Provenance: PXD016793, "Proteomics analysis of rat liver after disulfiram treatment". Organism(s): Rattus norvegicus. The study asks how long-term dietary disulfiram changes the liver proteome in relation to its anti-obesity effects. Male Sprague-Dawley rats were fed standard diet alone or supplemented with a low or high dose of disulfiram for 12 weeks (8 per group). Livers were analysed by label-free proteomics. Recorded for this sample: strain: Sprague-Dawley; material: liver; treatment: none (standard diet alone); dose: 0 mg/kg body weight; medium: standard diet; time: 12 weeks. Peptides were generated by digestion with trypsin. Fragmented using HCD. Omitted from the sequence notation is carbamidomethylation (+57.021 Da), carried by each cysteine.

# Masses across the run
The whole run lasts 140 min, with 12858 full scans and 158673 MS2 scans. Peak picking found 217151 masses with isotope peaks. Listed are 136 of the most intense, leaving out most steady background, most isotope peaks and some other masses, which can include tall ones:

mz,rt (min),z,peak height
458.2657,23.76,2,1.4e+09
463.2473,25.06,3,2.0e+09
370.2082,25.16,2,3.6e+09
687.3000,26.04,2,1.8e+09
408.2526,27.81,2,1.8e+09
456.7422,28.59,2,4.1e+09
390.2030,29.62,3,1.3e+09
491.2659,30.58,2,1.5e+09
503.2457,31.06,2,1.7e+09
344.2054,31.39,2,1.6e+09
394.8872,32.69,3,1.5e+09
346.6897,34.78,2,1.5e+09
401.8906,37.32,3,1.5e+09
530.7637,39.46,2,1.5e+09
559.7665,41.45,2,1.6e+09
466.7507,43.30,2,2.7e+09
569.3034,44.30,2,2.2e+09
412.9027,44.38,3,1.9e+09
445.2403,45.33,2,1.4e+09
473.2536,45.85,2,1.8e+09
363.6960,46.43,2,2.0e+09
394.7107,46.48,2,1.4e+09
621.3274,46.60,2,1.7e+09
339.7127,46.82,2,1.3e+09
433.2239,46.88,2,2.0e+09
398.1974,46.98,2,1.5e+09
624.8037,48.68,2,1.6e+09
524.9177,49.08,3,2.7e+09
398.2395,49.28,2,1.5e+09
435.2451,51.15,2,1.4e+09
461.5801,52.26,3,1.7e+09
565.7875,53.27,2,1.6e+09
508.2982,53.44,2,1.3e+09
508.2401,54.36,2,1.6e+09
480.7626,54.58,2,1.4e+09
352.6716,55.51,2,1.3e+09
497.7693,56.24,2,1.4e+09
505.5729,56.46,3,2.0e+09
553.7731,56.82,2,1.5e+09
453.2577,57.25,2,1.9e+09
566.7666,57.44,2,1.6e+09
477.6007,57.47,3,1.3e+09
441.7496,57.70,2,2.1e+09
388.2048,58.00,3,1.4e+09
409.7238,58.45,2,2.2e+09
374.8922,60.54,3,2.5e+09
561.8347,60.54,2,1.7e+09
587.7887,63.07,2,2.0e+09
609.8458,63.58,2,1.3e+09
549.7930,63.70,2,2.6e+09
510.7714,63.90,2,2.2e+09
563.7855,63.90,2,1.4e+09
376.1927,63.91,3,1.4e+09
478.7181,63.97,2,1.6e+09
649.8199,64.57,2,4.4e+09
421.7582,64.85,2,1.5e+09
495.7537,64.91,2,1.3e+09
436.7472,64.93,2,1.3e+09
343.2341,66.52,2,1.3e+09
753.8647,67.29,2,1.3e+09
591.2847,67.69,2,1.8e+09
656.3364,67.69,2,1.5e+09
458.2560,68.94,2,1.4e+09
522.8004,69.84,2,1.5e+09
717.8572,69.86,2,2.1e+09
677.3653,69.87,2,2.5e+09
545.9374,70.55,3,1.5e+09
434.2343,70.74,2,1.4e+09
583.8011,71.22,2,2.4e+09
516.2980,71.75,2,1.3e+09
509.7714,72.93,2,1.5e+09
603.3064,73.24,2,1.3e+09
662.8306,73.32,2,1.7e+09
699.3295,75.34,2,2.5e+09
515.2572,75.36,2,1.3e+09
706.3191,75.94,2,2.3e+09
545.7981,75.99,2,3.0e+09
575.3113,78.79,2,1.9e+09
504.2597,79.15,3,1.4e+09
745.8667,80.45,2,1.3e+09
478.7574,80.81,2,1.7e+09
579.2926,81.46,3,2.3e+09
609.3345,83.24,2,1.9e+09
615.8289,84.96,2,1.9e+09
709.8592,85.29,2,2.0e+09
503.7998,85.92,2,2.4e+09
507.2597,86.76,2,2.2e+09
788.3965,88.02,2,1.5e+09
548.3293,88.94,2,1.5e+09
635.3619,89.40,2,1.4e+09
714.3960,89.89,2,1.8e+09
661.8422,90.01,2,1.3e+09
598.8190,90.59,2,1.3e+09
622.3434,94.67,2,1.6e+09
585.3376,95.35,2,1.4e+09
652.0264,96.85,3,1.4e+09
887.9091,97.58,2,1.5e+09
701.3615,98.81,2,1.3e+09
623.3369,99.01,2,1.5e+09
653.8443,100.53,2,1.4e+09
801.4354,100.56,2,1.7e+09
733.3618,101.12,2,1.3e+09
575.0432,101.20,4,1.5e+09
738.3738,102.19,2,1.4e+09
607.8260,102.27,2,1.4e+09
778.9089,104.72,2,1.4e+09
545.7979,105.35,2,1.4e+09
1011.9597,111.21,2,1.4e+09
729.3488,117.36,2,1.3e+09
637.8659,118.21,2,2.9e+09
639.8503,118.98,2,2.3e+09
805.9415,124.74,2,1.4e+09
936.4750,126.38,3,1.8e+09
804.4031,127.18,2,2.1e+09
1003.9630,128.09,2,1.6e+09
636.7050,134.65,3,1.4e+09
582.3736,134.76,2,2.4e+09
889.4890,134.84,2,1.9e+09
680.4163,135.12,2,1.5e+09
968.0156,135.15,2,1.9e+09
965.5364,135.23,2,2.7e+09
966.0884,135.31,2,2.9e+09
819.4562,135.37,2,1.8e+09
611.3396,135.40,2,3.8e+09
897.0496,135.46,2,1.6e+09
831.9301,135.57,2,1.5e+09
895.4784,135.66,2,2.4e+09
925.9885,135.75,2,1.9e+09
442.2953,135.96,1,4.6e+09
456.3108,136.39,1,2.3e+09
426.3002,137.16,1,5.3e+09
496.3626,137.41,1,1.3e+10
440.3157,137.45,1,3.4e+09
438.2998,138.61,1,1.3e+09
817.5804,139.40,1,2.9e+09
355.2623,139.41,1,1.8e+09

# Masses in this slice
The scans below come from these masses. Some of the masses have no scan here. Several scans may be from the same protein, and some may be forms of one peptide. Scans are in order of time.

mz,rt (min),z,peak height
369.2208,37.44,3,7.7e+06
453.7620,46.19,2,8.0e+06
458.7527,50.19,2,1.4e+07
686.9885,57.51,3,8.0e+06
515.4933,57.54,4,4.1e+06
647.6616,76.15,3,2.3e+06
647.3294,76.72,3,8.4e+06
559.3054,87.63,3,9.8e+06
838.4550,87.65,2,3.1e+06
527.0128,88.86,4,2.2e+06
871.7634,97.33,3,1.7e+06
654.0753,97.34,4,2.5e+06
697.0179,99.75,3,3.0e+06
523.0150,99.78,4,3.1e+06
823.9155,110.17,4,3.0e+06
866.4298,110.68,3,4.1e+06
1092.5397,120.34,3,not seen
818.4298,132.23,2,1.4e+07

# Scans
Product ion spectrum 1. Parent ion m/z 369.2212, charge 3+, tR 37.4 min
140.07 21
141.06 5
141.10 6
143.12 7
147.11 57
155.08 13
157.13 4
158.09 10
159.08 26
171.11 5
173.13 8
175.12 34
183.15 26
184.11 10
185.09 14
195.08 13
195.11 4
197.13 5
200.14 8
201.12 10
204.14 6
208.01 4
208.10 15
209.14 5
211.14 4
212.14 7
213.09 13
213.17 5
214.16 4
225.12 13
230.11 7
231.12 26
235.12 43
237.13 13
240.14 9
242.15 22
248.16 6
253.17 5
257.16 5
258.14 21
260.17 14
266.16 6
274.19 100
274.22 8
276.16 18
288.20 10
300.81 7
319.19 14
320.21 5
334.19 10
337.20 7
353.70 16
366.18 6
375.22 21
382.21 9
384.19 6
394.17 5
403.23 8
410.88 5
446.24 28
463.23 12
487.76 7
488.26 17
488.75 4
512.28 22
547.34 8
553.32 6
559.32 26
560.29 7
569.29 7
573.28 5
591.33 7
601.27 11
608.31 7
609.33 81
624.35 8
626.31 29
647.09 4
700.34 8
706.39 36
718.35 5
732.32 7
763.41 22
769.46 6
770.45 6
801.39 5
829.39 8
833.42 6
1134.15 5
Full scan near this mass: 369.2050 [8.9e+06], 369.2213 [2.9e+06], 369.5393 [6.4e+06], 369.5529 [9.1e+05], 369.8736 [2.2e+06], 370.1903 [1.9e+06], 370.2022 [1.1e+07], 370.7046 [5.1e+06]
Assignments: 175.12 y1; 274.19 y2; 195.11 y3++; 446.24 y4; 559.32 y5; 769.46 y7; 200.14 b2; 337.20 b3; 547.34 b5; 158.09 y1-NH3; 257.16 y2-NH3; 319.19 b3-H2O
Top candidate: AKHPIIGDVR - 99%

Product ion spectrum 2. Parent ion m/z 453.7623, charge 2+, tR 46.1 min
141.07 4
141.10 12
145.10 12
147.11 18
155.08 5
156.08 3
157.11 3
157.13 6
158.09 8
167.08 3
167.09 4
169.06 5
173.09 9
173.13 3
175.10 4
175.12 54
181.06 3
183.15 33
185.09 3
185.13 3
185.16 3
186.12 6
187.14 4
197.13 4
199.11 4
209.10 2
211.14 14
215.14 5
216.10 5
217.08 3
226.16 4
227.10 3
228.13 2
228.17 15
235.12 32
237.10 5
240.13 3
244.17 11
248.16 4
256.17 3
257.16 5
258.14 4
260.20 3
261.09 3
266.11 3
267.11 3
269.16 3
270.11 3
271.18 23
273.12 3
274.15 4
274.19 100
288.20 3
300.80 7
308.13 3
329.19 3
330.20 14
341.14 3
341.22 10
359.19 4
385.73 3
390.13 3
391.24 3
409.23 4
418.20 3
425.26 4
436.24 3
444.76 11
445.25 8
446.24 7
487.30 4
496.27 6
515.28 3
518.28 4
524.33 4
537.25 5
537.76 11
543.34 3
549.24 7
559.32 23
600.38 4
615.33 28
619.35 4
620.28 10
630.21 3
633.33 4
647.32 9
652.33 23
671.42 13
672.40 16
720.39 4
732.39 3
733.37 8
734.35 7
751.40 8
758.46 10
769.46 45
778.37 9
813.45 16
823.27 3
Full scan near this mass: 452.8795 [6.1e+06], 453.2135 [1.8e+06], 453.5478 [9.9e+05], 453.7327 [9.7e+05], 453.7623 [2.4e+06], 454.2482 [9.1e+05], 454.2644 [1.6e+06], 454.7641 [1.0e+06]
Relative to scan 1, this peptide measures about 199.13 Da lighter. Recurring here: that scan's y1, y2, y4, y5 and y7.
Assignments: 175.12 y1; 274.19 y2; 446.24 y4; 559.32 y5; 672.40 y6; 769.46 y7; 235.12 b2; 633.33 b6; 157.11 y1-H2O; 158.09 y1-NH3; 257.16 y2-NH3; 330.20 b3-H2O; 615.33 b6-H2O; 444.76 p-H2O++; 445.25 p-NH3++; 183.15 PI-CO internal; 211.14 PI internal; 496.27 PIIGD internal
Top candidate: HPIIGDVR - 99%

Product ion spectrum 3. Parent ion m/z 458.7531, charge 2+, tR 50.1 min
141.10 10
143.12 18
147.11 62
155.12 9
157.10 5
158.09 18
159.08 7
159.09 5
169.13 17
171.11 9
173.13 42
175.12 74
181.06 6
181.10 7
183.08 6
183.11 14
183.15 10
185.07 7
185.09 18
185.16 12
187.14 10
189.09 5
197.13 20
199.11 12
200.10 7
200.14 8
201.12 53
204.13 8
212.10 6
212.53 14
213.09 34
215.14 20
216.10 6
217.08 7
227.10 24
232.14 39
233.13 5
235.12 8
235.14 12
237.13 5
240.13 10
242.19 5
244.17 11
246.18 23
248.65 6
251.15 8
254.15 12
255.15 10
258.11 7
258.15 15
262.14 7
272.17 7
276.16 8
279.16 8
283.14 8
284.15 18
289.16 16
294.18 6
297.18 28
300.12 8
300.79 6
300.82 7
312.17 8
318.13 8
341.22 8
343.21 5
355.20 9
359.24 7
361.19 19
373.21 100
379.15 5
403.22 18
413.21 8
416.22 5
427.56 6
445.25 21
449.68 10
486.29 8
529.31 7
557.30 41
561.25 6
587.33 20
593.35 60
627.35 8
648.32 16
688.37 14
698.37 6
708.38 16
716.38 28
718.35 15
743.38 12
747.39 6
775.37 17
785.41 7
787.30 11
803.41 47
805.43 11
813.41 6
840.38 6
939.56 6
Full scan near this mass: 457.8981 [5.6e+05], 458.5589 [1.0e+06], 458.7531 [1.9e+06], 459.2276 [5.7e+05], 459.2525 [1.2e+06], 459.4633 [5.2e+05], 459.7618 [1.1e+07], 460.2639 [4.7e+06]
Assignments: 147.11 y1; 276.16 y2; 373.21 y3; 486.29 y4; 587.33 y5; 716.38 y6; 803.41 y7; 201.12 b2; 258.15 y2-H2O; 355.20 y3-H2O; 698.37 y6-H2O; 785.41 y7-H2O; 183.11 b2-H2O; 173.13 a2; 300.12 SET-H2O internal; 318.13 SET internal
Top candidate: LSETLPEK - 99%

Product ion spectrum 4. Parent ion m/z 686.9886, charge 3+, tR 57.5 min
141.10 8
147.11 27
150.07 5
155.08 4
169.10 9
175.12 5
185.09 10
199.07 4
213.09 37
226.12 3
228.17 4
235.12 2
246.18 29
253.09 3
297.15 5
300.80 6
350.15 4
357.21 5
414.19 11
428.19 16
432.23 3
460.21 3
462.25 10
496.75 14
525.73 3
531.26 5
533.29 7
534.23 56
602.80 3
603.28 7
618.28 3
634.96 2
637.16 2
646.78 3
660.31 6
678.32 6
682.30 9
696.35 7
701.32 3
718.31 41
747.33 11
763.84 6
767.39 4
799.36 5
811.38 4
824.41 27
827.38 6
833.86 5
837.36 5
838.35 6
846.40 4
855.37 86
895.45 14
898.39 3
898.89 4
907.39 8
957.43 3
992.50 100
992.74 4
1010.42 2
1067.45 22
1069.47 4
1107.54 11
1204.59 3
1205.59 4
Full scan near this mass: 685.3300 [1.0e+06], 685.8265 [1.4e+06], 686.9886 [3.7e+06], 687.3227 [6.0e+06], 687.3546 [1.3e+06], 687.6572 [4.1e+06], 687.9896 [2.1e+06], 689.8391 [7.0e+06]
Assignments: 147.11 y1; 246.18 y2; 462.25 y4; 533.29 y5; 696.35 y6; 767.39 y7; 824.41 y8; 895.45 y9; 992.50 y10; 496.75 y10++; 1204.59 y12; 602.80 y12++; 155.08 b2; 603.28 b5; 718.31 b6; 855.37 b7; 428.19 b7++; 1067.45 b9; 534.23 b9++; 618.28 b11++; 646.78 b12++; 682.30 b13++; 763.84 b14++; 799.36 b15++; 907.39 b17++; 228.17 y2-H2O; 357.21 y3-H2O; 837.36 b7-H2O; 838.35 b7-NH3; 833.86 b16-H2O++; 898.39 b17-H2O++; 898.89 b17-NH3++; 827.38 a7; 141.10 PA-CO internal; 169.10 PA internal; 185.09 PD-CO internal; 213.09 PD internal; 226.12 PAG internal; 253.09 DH internal; 297.15 PAGA internal; 350.15 DHP internal; 460.21 PAGAY internal; 531.26 PAGAYA internal; 1205.59 y12 13C
Top candidate: GPYREDHPDPAGAYASEVK - 99%

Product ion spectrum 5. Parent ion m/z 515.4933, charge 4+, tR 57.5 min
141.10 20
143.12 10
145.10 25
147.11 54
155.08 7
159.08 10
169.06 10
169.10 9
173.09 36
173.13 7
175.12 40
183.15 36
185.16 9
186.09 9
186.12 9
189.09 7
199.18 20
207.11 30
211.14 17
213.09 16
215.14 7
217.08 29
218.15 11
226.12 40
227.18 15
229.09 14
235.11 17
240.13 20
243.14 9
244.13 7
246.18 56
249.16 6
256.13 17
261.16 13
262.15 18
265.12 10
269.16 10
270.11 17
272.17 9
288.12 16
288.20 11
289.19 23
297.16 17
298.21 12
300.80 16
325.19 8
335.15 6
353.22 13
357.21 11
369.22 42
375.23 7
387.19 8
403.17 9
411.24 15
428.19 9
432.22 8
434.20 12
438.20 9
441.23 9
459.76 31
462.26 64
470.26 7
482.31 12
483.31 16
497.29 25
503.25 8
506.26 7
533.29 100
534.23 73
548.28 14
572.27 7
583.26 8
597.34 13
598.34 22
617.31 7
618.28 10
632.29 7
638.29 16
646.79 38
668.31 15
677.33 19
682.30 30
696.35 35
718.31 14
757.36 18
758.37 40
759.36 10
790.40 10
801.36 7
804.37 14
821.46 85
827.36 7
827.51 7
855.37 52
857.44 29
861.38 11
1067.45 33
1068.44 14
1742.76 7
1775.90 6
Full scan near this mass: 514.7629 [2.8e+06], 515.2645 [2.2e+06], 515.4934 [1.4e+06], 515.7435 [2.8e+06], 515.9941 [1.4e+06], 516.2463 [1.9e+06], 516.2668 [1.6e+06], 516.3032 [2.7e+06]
The same neutral mass as scan 4, in a different charge state and at about the same time. The peaks in common include scan 4's b11++, b12++, b13++, y1, y2, y4, y5 and y6.
Assignments: 147.11 y1; 246.18 y2; 375.23 y3; 462.26 y4; 533.29 y5; 696.35 y6; 155.08 b2; 718.31 b6; 855.37 b7; 428.19 b7++; 1067.45 b9; 534.23 b9++; 618.28 b11++; 646.79 b12++; 682.30 b13++; 638.29 b18+++; 357.21 y3-H2O; 226.12 PAG internal; 270.11 ASE-H2O internal; 288.12 ASE internal; 297.16 PAGA internal; 387.19 ASEV internal; 438.20 PDPAG internal
Top candidate: GPYREDHPDPAGAYASEVK - 99%

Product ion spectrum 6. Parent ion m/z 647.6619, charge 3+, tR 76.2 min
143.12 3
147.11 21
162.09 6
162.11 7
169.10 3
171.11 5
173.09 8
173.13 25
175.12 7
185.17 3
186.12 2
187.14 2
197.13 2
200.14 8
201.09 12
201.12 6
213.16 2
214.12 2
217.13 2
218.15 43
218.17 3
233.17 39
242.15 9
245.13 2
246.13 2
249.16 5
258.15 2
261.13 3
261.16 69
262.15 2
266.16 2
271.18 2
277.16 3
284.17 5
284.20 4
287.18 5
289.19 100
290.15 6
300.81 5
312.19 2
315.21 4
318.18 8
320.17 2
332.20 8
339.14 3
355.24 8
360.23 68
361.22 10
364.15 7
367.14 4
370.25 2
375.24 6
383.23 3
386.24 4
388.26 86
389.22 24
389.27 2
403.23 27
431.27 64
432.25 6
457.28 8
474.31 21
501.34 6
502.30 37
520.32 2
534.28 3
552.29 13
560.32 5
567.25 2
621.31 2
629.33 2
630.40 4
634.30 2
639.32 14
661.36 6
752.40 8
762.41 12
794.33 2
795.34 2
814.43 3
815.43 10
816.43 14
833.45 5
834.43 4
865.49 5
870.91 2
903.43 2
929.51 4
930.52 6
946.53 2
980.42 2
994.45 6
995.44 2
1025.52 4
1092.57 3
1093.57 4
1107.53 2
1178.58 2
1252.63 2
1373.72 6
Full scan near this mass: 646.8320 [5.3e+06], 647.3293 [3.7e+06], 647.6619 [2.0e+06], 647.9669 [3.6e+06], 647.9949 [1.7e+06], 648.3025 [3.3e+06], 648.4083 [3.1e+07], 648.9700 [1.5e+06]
Assignments: 175.12 y1; 262.15 y2; 361.22 y3; 432.25 y4; 560.32 y5; 661.36 y6; 762.41 y7; 833.45 y8; 946.53 y9; 1373.72 y13; 201.12 b2; 258.15 b3; 567.25 b6; 834.43 b9; 994.45 b10; 1107.53 b11; 1178.58 b12; 245.13 y2-NH3; 815.43 y8-H2O; 816.43 y8-NH3; 929.51 y9-NH3; 173.13 a2; 930.52 y9-NH3 13C
Top candidate: SIGN(+0.98)GHPVACLATTQAVSR picked at isotope +1 - 90%

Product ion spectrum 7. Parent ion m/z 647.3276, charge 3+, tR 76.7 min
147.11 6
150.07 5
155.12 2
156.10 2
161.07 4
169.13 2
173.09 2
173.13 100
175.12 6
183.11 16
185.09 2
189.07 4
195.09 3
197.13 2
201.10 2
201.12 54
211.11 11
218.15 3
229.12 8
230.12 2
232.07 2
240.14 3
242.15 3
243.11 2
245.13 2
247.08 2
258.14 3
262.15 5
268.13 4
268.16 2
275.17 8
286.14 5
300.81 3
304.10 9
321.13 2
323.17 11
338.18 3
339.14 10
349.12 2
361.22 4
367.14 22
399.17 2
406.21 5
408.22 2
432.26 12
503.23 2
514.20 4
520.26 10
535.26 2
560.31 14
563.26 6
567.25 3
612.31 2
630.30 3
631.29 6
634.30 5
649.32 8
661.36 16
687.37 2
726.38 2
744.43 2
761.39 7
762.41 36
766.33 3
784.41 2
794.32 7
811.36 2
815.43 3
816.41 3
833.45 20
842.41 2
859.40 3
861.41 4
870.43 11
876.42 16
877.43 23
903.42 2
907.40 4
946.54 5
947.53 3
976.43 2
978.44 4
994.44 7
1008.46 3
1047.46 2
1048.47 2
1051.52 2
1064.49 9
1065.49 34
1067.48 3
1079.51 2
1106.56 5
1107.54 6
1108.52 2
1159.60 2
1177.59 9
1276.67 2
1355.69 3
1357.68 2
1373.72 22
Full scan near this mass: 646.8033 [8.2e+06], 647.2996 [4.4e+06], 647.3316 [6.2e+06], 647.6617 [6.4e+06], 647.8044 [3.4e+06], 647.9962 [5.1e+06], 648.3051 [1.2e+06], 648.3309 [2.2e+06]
Assignments: 175.12 y1; 262.15 y2; 361.22 y3; 432.26 y4; 560.31 y5; 661.36 y6; 762.41 y7; 833.45 y8; 946.54 y9; 1106.56 y10; 1177.59 y11; 1276.67 y12; 1373.72 y13; 687.37 y13++; 784.41 y15++; 870.43 y17++; 201.12 b2; 258.14 b3; 567.25 b6; 994.44 b10; 245.13 y2-NH3; 815.43 y8-H2O; 408.22 y8-H2O++; 1159.60 y11-H2O; 183.11 b2-H2O; 240.14 b3-H2O; 976.43 b10-H2O; 173.13 a2; 169.13 PV-CO internal; 173.09 AT internal; 195.09 GH internal; 197.13 PV internal; 230.12 TQ internal; 232.07 AC internal; 268.16 PVA internal; 286.14 IGN(+0.98) internal; 367.14 GN(+0.98)GH internal
Top candidate: SIGN(+0.98)GHPVACLATTQAVSR - 98%

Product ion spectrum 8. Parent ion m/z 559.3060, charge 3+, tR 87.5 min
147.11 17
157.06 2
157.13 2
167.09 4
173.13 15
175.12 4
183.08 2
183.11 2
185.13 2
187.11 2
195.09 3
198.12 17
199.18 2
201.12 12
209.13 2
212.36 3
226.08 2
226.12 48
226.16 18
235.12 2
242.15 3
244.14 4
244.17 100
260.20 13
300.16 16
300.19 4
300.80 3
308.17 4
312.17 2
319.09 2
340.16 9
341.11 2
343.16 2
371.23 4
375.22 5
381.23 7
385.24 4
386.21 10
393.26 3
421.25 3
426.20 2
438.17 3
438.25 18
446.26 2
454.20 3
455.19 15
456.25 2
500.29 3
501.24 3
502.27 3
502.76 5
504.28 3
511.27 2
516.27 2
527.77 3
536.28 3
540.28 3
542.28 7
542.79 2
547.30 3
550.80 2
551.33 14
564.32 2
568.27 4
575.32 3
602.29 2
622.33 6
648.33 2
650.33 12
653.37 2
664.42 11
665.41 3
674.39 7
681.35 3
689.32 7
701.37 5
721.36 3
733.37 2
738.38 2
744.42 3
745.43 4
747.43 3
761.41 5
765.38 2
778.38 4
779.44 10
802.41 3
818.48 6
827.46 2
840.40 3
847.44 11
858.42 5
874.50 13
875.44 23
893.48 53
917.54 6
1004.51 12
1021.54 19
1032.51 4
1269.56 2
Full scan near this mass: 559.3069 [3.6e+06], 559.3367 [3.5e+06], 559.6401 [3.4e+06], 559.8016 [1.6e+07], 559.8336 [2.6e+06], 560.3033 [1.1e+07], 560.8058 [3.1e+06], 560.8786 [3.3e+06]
Assignments: 175.12 y1; 386.21 y4; 501.24 y5; 602.29 y6; 689.32 y7; 802.41 y8; 371.23 b3; 648.33 b5; 761.41 b6; 874.50 b7; 312.17 y3-NH3
Top candidate: LKENYILLSTDGPGR - 90%
Another precursor seems to contribute: SIVAFLKDPK, charge 2, m/z 559.33; its peaks: 147.11 y1; 201.12 b2; 244.17 y2; 300.19 b3; 747.43 y6; 818.48 y7; 917.54 y8

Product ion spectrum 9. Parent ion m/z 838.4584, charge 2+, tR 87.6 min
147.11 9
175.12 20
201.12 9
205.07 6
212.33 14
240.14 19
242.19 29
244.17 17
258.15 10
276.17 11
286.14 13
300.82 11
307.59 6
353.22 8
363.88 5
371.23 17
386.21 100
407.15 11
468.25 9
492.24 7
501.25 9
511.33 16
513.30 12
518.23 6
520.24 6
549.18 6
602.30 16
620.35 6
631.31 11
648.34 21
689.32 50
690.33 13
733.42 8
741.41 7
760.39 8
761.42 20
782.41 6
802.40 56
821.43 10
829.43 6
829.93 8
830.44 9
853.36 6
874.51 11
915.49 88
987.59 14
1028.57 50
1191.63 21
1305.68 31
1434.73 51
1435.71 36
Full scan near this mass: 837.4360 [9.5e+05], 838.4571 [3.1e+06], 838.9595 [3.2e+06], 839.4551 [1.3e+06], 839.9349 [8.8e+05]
The same neutral mass as scan 8, in a different charge state and at about the same time. Recurring here: that scan's b6, b7, y1, y4, y5, y6, y7 and y8.
Assignments: 175.12 y1; 386.21 y4; 501.25 y5; 602.30 y6; 689.32 y7; 802.40 y8; 915.49 y9; 1028.57 y10; 1191.63 y11; 1305.68 y12; 1434.73 y13; 242.19 b2; 371.23 b3; 648.34 b5; 761.42 b6; 874.51 b7; 987.59 b8; 353.22 b3-H2O; 468.25 b4-NH3; 631.31 b5-NH3; 733.42 a6; 829.93 p-NH3++; 201.12 LS internal; 240.14 KE-H2O internal; 258.15 KE internal; 407.15 ENY internal; 520.24 ENYI internal; 830.44 p-NH3++ 13C
Top candidate: LKENYILLSTDGPGR - 99%

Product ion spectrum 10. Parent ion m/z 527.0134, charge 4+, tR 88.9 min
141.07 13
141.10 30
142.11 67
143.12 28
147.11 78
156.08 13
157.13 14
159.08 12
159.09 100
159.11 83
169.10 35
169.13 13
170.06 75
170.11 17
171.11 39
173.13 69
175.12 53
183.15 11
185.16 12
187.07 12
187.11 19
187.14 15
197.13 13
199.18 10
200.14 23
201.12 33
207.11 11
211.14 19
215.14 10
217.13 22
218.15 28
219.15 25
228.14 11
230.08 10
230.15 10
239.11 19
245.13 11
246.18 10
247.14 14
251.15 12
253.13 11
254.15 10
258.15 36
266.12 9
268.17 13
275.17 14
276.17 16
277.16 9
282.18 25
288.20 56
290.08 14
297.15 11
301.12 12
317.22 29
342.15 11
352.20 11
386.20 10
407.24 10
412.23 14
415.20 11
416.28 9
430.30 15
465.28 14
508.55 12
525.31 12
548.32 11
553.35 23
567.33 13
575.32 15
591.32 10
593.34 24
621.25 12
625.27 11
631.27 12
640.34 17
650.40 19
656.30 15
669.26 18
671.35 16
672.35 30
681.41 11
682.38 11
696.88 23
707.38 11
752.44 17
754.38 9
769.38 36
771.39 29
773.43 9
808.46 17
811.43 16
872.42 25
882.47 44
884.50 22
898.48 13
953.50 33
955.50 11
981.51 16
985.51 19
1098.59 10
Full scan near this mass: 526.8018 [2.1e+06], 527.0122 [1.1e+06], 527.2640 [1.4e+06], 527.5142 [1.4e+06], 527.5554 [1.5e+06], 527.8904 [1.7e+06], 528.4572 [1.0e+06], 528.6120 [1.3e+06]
Assignments: 147.11 y1; 218.15 y2; 317.22 y3; 159.11 y3++; 416.28 y4; 553.35 y5; 681.41 y6; 752.44 y7; 981.51 y9; 591.32 y11++; 276.17 b2; 200.14 y2-H2O; 201.12 y2-NH3
Top candidate: FKPPM(+15.99)CFSLDNAQHVVAK - 99%

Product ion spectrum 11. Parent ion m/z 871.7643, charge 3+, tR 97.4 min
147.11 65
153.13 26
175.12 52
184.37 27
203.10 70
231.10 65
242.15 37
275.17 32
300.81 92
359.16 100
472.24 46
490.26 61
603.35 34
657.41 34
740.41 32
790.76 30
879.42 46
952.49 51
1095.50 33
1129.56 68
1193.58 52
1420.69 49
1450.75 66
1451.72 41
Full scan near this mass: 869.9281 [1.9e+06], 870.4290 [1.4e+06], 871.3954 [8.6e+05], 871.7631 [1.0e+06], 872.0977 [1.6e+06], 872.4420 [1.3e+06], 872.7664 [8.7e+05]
Assignments: 147.11 y1; 275.17 y2; 490.26 y4; 603.35 y5; 740.41 y6; 1129.56 y9; 1420.69 y12; 231.10 b2; 359.16 b3; 472.24 b4; 879.42 b8; 1193.58 b11; 952.49 y8-CH4SO; 203.10 a2; 242.15 QL internal
Top candidate: TEQLQAHATNVGSFLM(+15.99)EHLSQQK - 99%

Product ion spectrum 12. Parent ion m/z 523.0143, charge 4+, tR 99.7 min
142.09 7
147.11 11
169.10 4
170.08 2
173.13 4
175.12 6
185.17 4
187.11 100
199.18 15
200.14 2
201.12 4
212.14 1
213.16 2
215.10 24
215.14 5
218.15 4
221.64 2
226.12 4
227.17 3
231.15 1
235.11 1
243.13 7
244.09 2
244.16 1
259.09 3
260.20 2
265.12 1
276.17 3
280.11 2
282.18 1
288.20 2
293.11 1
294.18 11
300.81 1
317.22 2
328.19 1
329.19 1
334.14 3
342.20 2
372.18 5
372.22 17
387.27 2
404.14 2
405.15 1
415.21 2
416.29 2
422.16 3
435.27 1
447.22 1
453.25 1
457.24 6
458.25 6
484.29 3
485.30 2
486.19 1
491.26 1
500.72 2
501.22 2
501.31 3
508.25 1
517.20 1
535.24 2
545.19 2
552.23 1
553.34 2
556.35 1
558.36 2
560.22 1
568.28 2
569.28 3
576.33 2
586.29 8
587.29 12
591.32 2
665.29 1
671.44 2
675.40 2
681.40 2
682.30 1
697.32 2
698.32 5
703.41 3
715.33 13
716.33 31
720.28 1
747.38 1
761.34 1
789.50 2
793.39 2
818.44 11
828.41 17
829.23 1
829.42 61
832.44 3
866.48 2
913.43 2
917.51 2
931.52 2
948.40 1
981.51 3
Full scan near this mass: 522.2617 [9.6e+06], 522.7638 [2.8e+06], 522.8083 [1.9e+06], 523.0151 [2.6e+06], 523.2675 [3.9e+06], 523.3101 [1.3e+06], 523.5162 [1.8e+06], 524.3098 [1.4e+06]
Against scan 10, the neutral mass is about 16.00 Da lighter. Shared peaks include scan 10's y1, y2, y3, y4, y5, y6, y9 and y11++.
Assignments: 147.11 y1; 218.15 y2; 317.22 y3; 416.29 y4; 553.34 y5; 681.40 y6; 866.48 y8; 981.51 y9; 491.26 y9++; 591.32 y11++; 276.17 b2; 761.34 b6; 200.14 y2-H2O; 201.12 y2-NH3; 453.25 b4-NH3; 372.18 b6-H2O++
Top candidate: FKPPMCFSLDNAQHVVAK - 90%
Another precursor seems to contribute: DVIEEYFK, charge 2, m/z 521.76; its peaks: 215.10 b2; 294.18 y2; 328.19 b3; 457.24 y3; 586.29 y4; 715.33 y5; 828.41 y6

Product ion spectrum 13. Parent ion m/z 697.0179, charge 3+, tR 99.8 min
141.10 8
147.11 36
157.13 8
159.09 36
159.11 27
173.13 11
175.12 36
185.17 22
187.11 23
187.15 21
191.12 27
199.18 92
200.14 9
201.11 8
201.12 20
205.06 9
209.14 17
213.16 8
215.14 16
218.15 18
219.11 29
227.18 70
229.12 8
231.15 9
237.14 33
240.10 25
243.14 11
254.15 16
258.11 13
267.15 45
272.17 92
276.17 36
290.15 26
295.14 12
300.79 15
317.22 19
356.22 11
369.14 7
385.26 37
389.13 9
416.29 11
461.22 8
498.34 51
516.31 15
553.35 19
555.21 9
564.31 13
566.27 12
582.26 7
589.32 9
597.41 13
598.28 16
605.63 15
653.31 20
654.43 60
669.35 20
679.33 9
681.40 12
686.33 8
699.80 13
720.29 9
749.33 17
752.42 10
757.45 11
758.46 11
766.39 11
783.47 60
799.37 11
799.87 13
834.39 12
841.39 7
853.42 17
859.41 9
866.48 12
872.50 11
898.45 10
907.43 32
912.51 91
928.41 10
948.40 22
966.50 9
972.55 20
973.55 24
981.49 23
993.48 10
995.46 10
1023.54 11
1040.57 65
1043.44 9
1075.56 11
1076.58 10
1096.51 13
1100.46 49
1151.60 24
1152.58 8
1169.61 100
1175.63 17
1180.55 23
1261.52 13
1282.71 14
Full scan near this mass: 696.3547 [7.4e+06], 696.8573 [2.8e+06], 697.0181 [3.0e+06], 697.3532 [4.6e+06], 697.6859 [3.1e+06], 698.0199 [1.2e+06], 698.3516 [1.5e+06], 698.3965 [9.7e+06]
Same neutral mass as scan 12, in a different charge state and at about the same time. Shared peaks include that scan's y1, y2, y3, y4, y5, y6, y8 and y9.
Assignments: 147.11 y1; 218.15 y2; 317.22 y3; 159.11 y3++; 416.29 y4; 553.35 y5; 681.40 y6; 866.48 y8; 981.49 y9; 907.43 y16++; 276.17 b2; 995.46 b8; 200.14 y2-H2O; 201.12 y2-NH3; 1076.58 y10-H2O; 898.45 y16-H2O++
Top candidate: FKPPMCFSLDNAQHVVAK - 90%

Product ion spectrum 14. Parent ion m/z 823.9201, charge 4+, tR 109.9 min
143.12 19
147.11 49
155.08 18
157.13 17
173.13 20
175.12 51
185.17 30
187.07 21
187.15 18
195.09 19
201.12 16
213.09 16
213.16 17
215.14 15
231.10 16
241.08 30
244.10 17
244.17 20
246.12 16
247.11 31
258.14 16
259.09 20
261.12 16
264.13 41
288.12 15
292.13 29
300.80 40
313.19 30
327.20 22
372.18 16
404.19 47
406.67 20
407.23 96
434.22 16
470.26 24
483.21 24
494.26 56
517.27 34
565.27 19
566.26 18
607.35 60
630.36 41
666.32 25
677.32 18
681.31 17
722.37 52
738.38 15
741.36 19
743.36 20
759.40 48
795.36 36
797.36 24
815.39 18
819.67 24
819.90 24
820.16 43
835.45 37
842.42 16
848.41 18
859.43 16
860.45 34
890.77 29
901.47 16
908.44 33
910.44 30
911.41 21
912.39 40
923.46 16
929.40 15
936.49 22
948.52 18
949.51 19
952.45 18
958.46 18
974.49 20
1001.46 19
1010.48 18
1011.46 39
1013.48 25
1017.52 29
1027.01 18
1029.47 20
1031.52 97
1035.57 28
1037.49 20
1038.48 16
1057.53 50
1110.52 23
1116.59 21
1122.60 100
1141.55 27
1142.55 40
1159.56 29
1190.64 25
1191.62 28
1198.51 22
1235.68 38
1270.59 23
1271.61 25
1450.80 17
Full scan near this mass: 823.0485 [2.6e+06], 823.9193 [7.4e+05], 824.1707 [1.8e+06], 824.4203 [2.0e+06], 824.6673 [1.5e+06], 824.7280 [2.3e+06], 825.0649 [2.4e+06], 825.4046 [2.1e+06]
Assignments: 147.11 y1; 407.23 y3; 494.26 y4; 607.35 y5; 722.37 y6; 835.45 y7; 1035.57 y9; 1122.60 y10; 1235.68 y11; 1027.01 y18++; 292.13 b2; 929.40 b8; 1029.47 b18++; 406.67 b7-H2O++; 911.41 b8-H2O; 912.39 b8-NH3; 1010.48 b9-H2O; 1011.46 b9-NH3; 1110.52 b10-NH3; 952.45 b17-NH3++; 264.13 a2; 819.67 p-NH3++++
Top candidate: QYTGHQDVVVLDHAYHGHLSSLIDISPYK - 90%
Another precursor seems to contribute: IAQLEEELEEEQGNTELINDR, charge 3, m/z 824.73; its peaks: 175.12 y1; 313.19 b3; 404.19 y3; 517.27 y4; 630.36 y5; 759.40 y6; 860.45 y7; 974.49 y8; 1031.52 y9

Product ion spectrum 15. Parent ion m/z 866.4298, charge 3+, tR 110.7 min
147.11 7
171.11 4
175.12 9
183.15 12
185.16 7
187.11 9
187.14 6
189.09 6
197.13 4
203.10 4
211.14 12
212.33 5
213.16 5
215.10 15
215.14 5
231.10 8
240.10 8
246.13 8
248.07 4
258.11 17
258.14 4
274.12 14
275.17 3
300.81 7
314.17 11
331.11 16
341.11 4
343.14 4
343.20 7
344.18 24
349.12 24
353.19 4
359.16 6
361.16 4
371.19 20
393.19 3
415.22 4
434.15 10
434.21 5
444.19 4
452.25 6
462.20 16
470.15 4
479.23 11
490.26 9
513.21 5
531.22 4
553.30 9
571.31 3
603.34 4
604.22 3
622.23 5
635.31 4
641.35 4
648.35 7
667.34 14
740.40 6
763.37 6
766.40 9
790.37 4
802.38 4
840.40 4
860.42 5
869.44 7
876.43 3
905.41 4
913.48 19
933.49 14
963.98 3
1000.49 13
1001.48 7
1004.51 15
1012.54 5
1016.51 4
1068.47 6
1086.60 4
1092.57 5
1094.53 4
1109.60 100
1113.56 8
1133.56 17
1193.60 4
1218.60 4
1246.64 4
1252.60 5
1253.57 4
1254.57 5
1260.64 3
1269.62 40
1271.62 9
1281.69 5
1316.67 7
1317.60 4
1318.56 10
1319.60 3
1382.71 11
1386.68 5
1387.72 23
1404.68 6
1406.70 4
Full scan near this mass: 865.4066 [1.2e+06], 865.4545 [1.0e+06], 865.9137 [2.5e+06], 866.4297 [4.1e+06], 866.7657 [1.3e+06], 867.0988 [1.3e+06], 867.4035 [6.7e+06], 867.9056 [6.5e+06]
Against scan 11, this peptide measures about 16.00 Da lighter. Shared peaks include that scan's b2, b3, b11, y1, y2, y4, y5 and y6. Shifted by that mass: scan 11's y9 to 1113.56, y12 to 1404.68.
Assignments: 147.11 y1; 275.17 y2; 490.26 y4; 603.34 y5; 740.40 y6; 869.44 y7; 1000.49 y8; 1113.56 y9; 1260.64 y10; 1404.68 y12; 963.98 y17++; 231.10 b2; 359.16 b3; 1094.53 b10; 1193.60 b11; 258.14 y2-NH3; 1386.68 y12-H2O; 203.10 a2; 860.42 p-H2O+++
Top candidate: TEQLQAHATNVGSFLMEHLSQQK - 90%

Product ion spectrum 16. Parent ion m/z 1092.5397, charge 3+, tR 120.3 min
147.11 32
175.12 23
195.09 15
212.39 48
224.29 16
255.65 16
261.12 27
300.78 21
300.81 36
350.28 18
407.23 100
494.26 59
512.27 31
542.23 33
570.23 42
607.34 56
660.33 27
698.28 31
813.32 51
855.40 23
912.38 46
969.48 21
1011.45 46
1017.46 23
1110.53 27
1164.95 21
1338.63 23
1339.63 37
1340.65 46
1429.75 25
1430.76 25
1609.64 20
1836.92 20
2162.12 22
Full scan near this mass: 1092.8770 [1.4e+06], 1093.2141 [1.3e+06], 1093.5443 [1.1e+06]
Compared with scan 14, the neutral mass is about 17.05 Da lighter. Shared peaks include that scan's y1, y3, y4 and y5.
Assignments: 147.11 y1; 407.23 y3; 494.26 y4; 607.34 y5; 1429.75 y13; 969.48 y17++; 570.23 b5; 698.28 b6; 813.32 b7; 912.38 b8; 1011.45 b9; 1110.53 b10; 1338.63 b12; 855.40 b15++; 542.23 a5; 195.09 GH internal; 261.12 PY internal; 1339.63 b12 13C; 1340.65 b12 13C2; 1430.76 y13 13C
Top candidate: (-17.03)-QYTGHQDVVVLDHAYHGHLSSLIDISPYK - 90%

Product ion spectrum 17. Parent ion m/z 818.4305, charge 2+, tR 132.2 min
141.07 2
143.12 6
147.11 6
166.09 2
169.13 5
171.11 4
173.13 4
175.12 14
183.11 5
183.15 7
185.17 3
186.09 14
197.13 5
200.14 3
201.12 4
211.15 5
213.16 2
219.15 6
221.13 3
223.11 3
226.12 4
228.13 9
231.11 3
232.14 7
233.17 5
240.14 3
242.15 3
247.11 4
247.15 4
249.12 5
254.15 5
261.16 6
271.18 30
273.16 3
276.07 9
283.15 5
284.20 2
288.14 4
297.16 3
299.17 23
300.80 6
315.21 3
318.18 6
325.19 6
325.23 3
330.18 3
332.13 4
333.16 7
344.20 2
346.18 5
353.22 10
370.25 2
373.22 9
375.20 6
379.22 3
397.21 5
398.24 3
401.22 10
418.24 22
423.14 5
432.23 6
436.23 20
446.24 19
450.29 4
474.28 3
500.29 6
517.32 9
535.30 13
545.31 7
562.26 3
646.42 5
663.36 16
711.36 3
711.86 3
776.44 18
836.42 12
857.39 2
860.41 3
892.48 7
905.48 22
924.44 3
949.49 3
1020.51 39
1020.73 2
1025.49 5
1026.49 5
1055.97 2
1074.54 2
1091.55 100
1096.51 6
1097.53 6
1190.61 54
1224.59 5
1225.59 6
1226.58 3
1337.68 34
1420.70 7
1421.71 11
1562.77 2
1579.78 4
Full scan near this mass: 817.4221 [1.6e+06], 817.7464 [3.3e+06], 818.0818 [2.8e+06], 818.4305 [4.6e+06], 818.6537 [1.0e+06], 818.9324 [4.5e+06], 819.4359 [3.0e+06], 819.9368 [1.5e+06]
Assignments: 175.12 y1; 232.14 y2; 436.23 y4; 535.30 y5; 663.36 y6; 776.44 y7; 905.48 y8; 1020.51 y9; 1091.55 y10; 1190.61 y11; 1337.68 y12; 186.09 b3; 299.17 b4; 446.24 b5; 545.31 b6; 860.41 b9; 271.18 a4; 418.24 a5; 143.12 GL-CO internal; 171.11 GL internal; 200.14 QV-CO internal; 219.15 FV-CO internal; 228.13 QV internal; 233.17 LF-CO internal; 247.15 FV internal; 261.16 LF internal; 318.18 GLF internal; 375.20 GGLF internal; 398.24 IQVG internal; 432.23 QVGF internal
Top candidate: AGGLFVADEIQVGFGR - 99%

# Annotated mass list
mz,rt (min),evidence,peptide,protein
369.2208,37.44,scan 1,AKHPIIGDVR,Phykpl
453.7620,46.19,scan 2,HPIIGDVR,Phykpl
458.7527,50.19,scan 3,LSETLPEK,Phykpl
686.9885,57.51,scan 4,GPYREDHPDPAGAYASEVK,Phykpl
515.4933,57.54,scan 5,GPYREDHPDPAGAYASEVK,Phykpl
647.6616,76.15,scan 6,SIGN(+0.98)GHPVACLATTQAVSR picked at isotope +1,Phykpl
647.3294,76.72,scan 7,SIGN(+0.98)GHPVACLATTQAVSR,Phykpl
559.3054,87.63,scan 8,LKENYILLSTDGPGR,Phykpl
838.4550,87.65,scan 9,LKENYILLSTDGPGR,Phykpl
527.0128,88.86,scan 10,FKPPM(+15.99)CFSLDNAQHVVAK,Phykpl
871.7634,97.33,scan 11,TEQLQAHATNVGSFLM(+15.99)EHLSQQK,Phykpl
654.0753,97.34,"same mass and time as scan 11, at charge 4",TEQLQAHATNVGSFLM(+15.99)EHLSQQK,Phykpl
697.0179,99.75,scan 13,FKPPMCFSLDNAQHVVAK,Phykpl
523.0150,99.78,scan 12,FKPPMCFSLDNAQHVVAK,Phykpl
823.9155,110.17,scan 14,QYTGHQDVVVLDHAYHGHLSSLIDISPYK,Phykpl
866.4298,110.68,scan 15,TEQLQAHATNVGSFLMEHLSQQK,Phykpl
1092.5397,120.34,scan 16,(-17.03)-QYTGHQDVVVLDHAYHGHLSSLIDISPYK,Phykpl
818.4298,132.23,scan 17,AGGLFVADEIQVGFGR,Phykpl

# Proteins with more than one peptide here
- Scans 1, 2, 3, 4, 5, 6, 7, 8, 9, 10, 11, 12, 13, 14, 15, 16 and 17: 10 peptides of 5-phosphohydroxy-L-lysine phospho-lyase (Phykpl, A0A8I6GKY4). These scans cover residues 96-103, 126-154, 176-194, 239-254, 279-297, 329-361, 392-406 and 411-428 of its 460 residues.